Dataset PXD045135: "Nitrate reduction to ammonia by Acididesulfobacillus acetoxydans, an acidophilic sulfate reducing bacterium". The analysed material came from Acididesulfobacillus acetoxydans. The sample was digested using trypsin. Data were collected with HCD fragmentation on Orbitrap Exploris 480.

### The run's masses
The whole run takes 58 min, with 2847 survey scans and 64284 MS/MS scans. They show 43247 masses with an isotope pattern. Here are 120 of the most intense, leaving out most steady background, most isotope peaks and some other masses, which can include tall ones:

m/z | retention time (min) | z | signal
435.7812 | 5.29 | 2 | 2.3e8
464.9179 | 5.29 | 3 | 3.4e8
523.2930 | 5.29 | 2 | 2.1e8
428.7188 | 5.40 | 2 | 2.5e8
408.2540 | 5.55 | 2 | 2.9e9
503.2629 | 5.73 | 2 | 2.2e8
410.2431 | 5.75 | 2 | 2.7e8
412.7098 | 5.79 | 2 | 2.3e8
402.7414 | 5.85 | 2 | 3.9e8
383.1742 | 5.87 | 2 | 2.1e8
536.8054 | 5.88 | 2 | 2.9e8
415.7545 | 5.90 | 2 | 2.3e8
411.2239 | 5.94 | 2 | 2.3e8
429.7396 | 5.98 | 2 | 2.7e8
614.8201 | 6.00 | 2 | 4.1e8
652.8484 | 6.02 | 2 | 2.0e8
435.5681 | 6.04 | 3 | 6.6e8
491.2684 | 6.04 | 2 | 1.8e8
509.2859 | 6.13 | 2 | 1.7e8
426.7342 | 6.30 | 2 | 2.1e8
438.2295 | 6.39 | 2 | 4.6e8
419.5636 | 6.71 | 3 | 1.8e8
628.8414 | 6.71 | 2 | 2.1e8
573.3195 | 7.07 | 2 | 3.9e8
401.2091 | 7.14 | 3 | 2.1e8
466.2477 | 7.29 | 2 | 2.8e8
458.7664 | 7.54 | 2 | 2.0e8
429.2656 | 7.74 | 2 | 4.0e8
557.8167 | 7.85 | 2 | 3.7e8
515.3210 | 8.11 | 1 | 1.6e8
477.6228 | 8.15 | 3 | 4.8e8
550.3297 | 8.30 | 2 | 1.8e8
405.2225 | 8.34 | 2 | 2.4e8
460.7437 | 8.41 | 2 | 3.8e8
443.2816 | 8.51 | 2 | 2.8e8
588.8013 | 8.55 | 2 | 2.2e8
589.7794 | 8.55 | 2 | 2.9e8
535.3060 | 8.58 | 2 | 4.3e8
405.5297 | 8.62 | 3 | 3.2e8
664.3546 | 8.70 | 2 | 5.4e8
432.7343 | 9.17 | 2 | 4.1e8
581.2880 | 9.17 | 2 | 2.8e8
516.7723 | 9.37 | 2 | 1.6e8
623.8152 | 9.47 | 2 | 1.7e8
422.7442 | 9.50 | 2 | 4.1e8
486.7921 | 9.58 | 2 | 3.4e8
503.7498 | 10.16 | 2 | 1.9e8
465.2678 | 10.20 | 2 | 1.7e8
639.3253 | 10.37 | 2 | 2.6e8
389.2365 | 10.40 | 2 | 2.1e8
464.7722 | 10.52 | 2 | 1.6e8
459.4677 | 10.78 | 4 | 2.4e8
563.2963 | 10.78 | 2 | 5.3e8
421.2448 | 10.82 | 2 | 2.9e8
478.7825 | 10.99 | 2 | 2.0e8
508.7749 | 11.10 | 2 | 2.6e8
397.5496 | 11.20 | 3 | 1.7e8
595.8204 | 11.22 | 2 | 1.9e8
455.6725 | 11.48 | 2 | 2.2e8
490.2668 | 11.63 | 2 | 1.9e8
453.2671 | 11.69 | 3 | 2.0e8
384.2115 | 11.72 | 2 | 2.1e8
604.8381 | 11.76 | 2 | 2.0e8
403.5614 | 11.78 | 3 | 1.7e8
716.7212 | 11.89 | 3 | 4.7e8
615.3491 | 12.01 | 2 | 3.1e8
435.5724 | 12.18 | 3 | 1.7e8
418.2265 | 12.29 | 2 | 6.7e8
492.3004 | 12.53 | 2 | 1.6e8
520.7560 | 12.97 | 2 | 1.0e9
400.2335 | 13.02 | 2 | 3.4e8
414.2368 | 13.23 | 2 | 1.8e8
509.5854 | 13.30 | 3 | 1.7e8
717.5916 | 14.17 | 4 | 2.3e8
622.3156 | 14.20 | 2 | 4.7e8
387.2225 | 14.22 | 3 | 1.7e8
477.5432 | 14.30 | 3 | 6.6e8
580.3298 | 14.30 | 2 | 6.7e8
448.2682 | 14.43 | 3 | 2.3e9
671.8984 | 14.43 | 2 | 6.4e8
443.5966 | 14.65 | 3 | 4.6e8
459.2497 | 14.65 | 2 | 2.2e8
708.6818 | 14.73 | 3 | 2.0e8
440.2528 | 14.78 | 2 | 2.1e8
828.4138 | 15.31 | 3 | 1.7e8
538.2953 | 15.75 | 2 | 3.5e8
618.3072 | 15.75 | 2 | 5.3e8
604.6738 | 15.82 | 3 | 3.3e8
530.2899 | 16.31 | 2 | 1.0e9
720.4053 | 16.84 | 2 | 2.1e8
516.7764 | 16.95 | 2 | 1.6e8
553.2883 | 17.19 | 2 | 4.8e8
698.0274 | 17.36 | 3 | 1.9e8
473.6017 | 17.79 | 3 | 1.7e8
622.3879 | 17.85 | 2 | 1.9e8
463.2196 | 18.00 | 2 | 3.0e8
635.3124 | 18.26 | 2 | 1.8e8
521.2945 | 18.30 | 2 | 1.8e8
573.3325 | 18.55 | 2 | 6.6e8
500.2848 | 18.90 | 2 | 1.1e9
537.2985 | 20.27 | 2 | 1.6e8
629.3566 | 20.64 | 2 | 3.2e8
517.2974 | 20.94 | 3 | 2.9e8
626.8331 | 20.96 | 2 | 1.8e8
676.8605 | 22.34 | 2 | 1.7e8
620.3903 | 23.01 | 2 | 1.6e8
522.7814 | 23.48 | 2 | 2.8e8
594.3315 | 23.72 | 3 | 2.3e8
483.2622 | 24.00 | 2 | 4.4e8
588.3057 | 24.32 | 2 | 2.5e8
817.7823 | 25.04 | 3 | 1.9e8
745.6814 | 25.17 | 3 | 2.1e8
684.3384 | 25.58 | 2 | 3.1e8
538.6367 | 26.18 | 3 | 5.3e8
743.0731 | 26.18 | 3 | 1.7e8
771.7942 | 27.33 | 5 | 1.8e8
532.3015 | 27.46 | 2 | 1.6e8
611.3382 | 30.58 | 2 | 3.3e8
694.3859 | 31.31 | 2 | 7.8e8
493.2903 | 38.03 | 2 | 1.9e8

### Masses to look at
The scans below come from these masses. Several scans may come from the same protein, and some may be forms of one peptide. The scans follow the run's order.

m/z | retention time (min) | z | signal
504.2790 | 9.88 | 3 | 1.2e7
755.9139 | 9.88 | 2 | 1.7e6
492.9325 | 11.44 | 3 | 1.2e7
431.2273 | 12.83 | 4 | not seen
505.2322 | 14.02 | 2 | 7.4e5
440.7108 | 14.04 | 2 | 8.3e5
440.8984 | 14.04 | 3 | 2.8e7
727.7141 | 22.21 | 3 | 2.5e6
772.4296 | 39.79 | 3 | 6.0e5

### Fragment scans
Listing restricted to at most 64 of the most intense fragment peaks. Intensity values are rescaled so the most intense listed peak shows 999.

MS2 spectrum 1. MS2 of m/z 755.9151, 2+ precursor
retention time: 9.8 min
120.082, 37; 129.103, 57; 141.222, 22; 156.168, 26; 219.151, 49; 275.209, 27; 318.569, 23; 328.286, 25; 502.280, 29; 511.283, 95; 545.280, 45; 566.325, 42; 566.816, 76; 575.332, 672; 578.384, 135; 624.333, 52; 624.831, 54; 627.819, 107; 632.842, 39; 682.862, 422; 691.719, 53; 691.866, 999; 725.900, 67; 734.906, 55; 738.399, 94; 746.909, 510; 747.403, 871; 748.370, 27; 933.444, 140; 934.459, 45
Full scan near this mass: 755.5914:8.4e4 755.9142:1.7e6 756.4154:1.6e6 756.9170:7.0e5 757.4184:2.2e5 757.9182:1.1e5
Interpreted peaks:
ion	m/z
y2	275.209
y4	578.384
y10++	575.332
y11++	632.842
b9	933.444
b10++	545.280
b12++	682.862
y1-H2O	129.103
y10-H2O++	566.325
y10-NH3++	566.816
y11-NH3++	624.333
a2	219.151
parent-H2O++	746.909
parent-NH3++	747.403
F immonium	120.082
y11-NH3++ M+1	624.831
Top candidate: FVDSGGRVDRFKK
ID confidence: 0.99

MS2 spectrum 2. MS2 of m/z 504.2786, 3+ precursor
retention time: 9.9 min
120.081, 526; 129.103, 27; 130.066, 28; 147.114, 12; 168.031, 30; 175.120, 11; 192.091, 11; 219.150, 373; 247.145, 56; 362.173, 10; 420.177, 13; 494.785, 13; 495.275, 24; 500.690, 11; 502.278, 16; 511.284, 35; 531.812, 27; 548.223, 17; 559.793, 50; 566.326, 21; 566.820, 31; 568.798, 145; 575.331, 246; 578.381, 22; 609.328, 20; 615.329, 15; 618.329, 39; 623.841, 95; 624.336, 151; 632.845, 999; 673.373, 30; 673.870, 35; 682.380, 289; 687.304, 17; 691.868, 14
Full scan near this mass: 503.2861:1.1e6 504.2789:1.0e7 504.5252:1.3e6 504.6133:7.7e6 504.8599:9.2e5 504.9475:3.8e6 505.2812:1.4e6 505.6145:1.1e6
Same neutral mass as scan 1, at another charge and at about the same time. The peaks in common include scan 1's y4, y10++ and y11++.
Interpreted peaks:
ion	m/z
y1	147.114
y4	578.381
y9++	531.812
y10++	575.331
y11++	632.845
y12++	682.380
b2	247.145
b3	362.173
y1-H2O	129.103
y8-NH3++	494.785
y10-H2O++	566.326
y10-NH3++	566.820
y11-H2O++	623.841
y11-NH3++	624.336
y12-H2O++	673.373
y12-NH3++	673.870
a2	219.150
F immonium	120.081
Top candidate: FVDSGGRVDRFKK
ID confidence: 0.99

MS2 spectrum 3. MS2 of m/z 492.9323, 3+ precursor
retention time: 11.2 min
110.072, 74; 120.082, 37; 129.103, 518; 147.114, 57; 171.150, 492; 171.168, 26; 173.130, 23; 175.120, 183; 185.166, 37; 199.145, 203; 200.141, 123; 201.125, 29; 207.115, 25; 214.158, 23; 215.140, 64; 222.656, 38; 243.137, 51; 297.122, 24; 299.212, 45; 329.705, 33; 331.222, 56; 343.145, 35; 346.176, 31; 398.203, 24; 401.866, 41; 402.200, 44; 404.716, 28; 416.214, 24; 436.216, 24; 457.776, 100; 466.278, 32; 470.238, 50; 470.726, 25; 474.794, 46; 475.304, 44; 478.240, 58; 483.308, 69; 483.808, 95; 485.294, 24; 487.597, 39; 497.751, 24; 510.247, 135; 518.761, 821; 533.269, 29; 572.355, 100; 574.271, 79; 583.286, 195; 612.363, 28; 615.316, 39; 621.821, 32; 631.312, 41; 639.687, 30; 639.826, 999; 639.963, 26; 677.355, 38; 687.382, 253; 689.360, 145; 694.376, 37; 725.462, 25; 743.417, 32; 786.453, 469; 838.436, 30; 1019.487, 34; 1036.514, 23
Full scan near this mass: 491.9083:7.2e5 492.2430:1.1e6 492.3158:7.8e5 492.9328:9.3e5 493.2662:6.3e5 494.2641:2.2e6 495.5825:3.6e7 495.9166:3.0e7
Interpreted peaks:
ion	m/z
y1	175.120
y2	331.222
y5	694.376
y6++	404.716
y7++	470.238
y8	1036.514
y8++	518.761
y9++	583.286
y10++	639.826
y11++	689.360
b2	199.145
y5-NH3	677.355
y8-NH3	1019.487
y8-NH3++	510.247
y10-NH3++	631.312
a2	171.150
int. LE-CO	215.140
int. LE	243.137
int. PMN	343.145
H immonium	110.072
Top candidate: VVLEPMNPHERR
ID confidence: 0.99

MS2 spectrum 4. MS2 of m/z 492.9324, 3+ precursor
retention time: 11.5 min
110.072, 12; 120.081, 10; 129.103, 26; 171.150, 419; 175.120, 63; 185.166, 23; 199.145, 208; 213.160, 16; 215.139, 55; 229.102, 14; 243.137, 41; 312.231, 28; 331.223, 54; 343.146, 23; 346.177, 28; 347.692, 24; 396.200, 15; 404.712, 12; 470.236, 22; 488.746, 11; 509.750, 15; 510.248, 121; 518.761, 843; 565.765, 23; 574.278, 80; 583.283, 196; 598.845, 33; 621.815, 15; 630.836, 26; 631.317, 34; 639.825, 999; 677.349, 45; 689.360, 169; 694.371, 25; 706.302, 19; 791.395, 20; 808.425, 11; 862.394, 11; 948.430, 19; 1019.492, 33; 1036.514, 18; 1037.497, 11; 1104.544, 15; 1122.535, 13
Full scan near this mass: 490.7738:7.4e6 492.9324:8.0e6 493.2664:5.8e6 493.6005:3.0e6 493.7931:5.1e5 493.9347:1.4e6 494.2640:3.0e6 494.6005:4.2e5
The same precursor as scan 3 and at about the same time. Recurring here: that scan's y5, y6++, y7++, y8, y8++, y9++, y10++ and y11++.
Interpreted peaks:
ion	m/z
y1	175.120
y2	331.223
y5	694.371
y5++	347.692
y6	808.425
y6++	404.712
y7++	470.236
y8	1036.514
y8++	518.761
y9++	583.283
y10++	639.825
y11++	689.360
b2	199.145
b3	312.231
y5-NH3	677.349
y6-NH3	791.395
y6-NH3++	396.200
y8-NH3	1019.492
y8-NH3++	510.248
y9-H2O++	574.278
y10-NH3++	631.317
a2	171.150
int. VL-CO	185.166
int. VL	213.160
int. LE-CO	215.139
int. PM	229.102
int. LE	243.137
int. PMN	343.146
int. PMNPHE	706.302
H immonium	110.072
Top candidate: VVLEPMNPHERR
ID confidence: 0.99

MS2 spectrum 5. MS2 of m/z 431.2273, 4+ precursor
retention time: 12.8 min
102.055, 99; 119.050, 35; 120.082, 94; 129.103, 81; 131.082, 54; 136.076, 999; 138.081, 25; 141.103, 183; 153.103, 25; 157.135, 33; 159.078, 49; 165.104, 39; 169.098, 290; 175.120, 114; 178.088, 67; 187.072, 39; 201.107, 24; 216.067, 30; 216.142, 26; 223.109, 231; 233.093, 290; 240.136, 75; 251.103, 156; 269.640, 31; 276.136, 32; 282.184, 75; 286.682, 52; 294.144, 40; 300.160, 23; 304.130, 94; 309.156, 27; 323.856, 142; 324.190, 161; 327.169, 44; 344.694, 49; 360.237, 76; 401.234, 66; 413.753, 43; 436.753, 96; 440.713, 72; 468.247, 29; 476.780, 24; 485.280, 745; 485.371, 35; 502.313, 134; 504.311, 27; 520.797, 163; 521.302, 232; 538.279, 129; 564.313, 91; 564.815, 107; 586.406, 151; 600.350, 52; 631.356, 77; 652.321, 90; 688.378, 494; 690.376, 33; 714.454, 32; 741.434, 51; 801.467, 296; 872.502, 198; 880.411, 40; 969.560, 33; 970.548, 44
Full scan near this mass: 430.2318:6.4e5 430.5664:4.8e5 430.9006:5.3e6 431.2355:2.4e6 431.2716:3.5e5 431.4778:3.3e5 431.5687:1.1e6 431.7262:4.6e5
Interpreted peaks:
ion	m/z
y1	175.120
y4	538.279
y4++	269.640
y5	652.321
y7	880.411
y7++	440.713
y7+++	294.144
b2	159.078
b6	600.350
a2	131.082
E immonium	102.055
Top candidate: TGSRVVLEPMNPHER
ID confidence: 0.90
Likely also present: YSAPALGEAAGKR (3+), giving b2 251.103, y3 360.237, y5 502.313, y6 631.356, y7 688.378, y8 801.467, y9 872.502, y10 969.560

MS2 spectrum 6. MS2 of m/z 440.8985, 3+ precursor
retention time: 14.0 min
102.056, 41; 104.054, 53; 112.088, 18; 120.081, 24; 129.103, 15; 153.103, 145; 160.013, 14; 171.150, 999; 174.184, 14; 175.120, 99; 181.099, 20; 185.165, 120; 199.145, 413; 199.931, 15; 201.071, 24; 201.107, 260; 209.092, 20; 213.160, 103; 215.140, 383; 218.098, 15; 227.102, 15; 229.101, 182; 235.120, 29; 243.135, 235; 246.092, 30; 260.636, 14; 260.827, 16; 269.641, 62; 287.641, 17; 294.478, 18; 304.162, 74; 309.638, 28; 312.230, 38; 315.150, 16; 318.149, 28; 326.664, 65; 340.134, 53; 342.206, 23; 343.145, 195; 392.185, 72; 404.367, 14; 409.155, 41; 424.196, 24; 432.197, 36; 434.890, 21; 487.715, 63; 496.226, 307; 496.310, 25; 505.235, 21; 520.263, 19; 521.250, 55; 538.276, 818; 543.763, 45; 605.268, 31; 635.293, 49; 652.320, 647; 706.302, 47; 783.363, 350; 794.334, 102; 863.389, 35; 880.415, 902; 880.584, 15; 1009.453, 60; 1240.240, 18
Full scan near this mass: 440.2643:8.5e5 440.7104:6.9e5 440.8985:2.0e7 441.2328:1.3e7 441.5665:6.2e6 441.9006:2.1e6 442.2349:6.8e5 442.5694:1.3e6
Against scan 3, the neutral mass is about 156.10 Da lighter. Shared peaks include that scan's b2 and y1. Shifted by that mass, divided by the ion's charge: that scan's y5 to 538.276 (y4 here), y6++ to 326.664 (y5++ here), y7++ to 392.185 (y6++ here), y8 to 880.415 (y7 here), y9++ to 505.235 (y8++ here).
Interpreted peaks:
ion	m/z
y1	175.120
y2	304.162
y4	538.276
y4++	269.641
y5	652.320
y5++	326.664
y6	783.363
y6++	392.185
y7	880.415
y8	1009.453
y8++	505.235
b2	199.145
b3	312.230
y3-NH3	424.196
y4-H2O	520.263
y4-NH3	521.250
y4-H2O++	260.636
y5-NH3	635.293
y5-NH3++	318.149
y7-NH3	863.389
y7-NH3++	432.197
y8-H2O++	496.226
a2	171.150
parent-H2O+++	434.890
int. VL-CO	185.165
int. PM-CO	201.107
int. EP-H2O	209.092
int. VL	213.160
int. LE-CO	215.140
int. MN-CO	218.098
int. EP	227.102
int. PM	229.101
int. PH	235.120
int. LE	243.135
int. MN	246.092
int. VLE	342.206
int. PMN	343.145
int. PMNPHE	706.302
E immonium	102.056
M immonium	104.054
R-NH3 immonium	112.088
Top candidate: VVLEPMNPHER
ID confidence: 0.99

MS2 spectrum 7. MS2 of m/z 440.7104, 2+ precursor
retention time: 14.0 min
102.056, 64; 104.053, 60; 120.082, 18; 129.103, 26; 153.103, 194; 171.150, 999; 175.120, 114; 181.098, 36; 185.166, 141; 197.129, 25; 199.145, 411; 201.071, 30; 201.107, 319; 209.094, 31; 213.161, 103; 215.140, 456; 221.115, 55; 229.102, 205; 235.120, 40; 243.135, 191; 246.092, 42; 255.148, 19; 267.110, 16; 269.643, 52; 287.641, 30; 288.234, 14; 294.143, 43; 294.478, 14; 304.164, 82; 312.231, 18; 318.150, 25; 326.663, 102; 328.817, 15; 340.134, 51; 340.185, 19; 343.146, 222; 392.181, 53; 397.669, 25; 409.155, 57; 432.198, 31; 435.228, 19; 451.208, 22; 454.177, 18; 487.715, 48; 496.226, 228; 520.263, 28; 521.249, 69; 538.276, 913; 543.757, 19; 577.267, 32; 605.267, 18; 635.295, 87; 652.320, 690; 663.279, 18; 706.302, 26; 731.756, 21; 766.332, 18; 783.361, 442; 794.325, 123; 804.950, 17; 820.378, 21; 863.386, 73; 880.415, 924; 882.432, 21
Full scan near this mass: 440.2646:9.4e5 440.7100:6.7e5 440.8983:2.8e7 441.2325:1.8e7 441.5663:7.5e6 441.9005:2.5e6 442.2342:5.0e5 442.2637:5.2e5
Relative to scan 6, the neutral mass is about 440.27 Da lighter. The two peak together, so the shorter may have broken off the longer in the ion source. Recurring here: scan 6's y1, y2, y4, y4++, y5, y5++, y6 and y6++.
Interpreted peaks:
ion	m/z
y1	175.120
y2	304.164
y4	538.276
y4++	269.643
y5	652.320
y5++	326.663
y6	783.361
y6++	392.181
b2	229.102
b3	343.146
b6	706.302
y4-H2O	520.263
y4-NH3	521.249
y5-NH3	635.295
y5-NH3++	318.150
y6-NH3	766.332
a2	201.107
parent-NH3++	432.198
parent	880.415
int. PH	235.120
int. MN	246.092
int. HE	267.110
E immonium	102.056
M immonium	104.053
Top candidate: PMNPHER
ID confidence: 0.98

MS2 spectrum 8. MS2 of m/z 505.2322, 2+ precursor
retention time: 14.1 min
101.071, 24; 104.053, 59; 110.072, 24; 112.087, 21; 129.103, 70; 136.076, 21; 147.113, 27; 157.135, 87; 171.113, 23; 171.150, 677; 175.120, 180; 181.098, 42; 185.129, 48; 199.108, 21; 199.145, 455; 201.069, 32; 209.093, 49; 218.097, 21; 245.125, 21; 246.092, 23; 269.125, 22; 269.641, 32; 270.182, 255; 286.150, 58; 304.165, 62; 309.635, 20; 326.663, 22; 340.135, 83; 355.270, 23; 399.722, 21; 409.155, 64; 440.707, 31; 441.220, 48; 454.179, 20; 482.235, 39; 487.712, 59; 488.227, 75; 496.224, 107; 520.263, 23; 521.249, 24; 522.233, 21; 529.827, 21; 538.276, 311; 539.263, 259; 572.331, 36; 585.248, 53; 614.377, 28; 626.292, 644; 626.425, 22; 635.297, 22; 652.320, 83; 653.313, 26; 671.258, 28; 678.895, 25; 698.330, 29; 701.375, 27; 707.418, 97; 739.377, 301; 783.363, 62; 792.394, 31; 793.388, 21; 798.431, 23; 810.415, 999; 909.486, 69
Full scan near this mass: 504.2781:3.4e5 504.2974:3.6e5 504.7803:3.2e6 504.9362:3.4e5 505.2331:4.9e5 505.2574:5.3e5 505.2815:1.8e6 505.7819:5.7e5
Relative to scan 7, the neutral mass is about 129.04 Da heavier. The two peak together, so the shorter may have broken off the longer in the ion source. The peaks in common include scan 7's y1, y2, y4, y4++, y5, y5++ and y6.
Interpreted peaks:
ion	m/z
y1	175.120
y2	304.165
y3	441.220
y4	538.276
y4++	269.641
y5	652.320
y5++	326.663
y6	783.363
y7++	440.707
y2-H2O	286.150
y4-H2O	520.263
y4-NH3	521.249
y5-NH3	635.297
b2-H2O	209.093
b3-H2O	340.135
b4-H2O	454.179
a2	199.108
parent-H2O++	496.224
M immonium	104.053
H immonium	110.072
R-NH3 immonium	112.087
Top candidate: EPMNPHER
ID confidence: 0.99

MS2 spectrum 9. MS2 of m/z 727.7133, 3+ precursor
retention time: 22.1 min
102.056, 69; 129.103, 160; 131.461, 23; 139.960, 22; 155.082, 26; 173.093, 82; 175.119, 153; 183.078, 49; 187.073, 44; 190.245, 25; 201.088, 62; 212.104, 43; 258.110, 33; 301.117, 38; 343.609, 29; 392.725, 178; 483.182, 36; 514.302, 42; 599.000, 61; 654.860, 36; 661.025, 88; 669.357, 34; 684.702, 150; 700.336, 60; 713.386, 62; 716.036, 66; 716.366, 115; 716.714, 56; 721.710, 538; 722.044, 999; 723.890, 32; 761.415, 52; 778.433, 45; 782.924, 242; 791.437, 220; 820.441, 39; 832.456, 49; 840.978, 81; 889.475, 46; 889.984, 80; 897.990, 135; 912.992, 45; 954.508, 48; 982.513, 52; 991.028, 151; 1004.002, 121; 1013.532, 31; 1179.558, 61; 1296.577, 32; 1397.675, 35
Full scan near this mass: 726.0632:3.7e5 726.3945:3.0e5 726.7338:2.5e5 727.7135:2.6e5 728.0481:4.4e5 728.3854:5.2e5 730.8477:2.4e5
Interpreted peaks:
ion	m/z
y1	175.119
y4	514.302
y6++	392.725
y13++	791.437
y14++	840.978
y15++	897.990
y17++	991.028
y18+++	684.702
b2	201.088
b3	258.110
b13	1397.675
b18++	1004.002
y10-NH3++	669.357
y13-NH3++	782.924
y14-NH3++	832.456
y15-NH3++	889.475
y17-NH3++	982.513
b2-H2O	183.078
b5-H2O	483.182
a1	102.056
a2	173.093
parent-H2O+++	721.710
parent-NH3+++	722.044
int. GE	187.073
int. GEN	301.117
y15-NH3++ M+1	889.984
Top candidate: EAGENVGGLWVRENRPLER
ID confidence: 0.90

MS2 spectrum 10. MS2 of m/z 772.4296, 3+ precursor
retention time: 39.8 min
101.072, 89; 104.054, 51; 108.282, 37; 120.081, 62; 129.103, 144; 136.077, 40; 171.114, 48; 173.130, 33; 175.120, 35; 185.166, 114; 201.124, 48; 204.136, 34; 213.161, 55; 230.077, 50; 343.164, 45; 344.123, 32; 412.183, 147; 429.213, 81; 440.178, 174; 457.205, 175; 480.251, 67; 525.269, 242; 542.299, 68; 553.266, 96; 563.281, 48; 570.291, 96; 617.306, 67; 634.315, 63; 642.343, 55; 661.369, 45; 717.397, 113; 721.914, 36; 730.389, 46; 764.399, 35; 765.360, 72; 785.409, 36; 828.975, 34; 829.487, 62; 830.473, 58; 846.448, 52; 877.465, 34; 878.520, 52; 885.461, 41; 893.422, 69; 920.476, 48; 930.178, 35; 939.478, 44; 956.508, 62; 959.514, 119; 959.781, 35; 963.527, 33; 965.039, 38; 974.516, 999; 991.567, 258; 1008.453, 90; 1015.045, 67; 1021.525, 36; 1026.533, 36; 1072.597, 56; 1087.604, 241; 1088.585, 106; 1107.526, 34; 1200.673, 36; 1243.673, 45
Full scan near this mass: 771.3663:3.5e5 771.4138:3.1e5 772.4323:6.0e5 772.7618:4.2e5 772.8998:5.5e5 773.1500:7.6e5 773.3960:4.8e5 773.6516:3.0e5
Interpreted peaks:
ion	m/z
y6	717.397
y7	830.473
y8	959.514
y9	1072.597
y19++	1015.045
y1-H2O	129.103
Top candidate: TGKTVEDAVTAGLIELGVEREK
ID confidence: 0.60

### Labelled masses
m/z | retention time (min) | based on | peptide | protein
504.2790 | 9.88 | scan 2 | FVDSGGRVDRFKK | rpmE
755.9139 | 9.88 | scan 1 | FVDSGGRVDRFKK | rpmE
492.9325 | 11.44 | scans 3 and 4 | VVLEPMNPHERR | khpB
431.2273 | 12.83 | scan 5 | TGSRVVLEPMNPHER | khpB
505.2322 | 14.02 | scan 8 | EPMNPHER | khpB
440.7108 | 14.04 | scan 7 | PMNPHER | khpB
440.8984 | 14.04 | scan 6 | VVLEPMNPHER | khpB
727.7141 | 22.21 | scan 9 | EAGENVGGLWVRENRPLER | gmd
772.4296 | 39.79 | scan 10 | TGKTVEDAVTAGLIELGVEREK (uncertain) | khpB, if the peptide is right

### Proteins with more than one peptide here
- Scans 3, 4, 5, 6, 7 and 8: 5 peptides of RNA-binding protein KhpB (khpB, A0A8S0W1S5). These scans cover residues 161-176 of its 211 residues. Scan 10 may belong here too.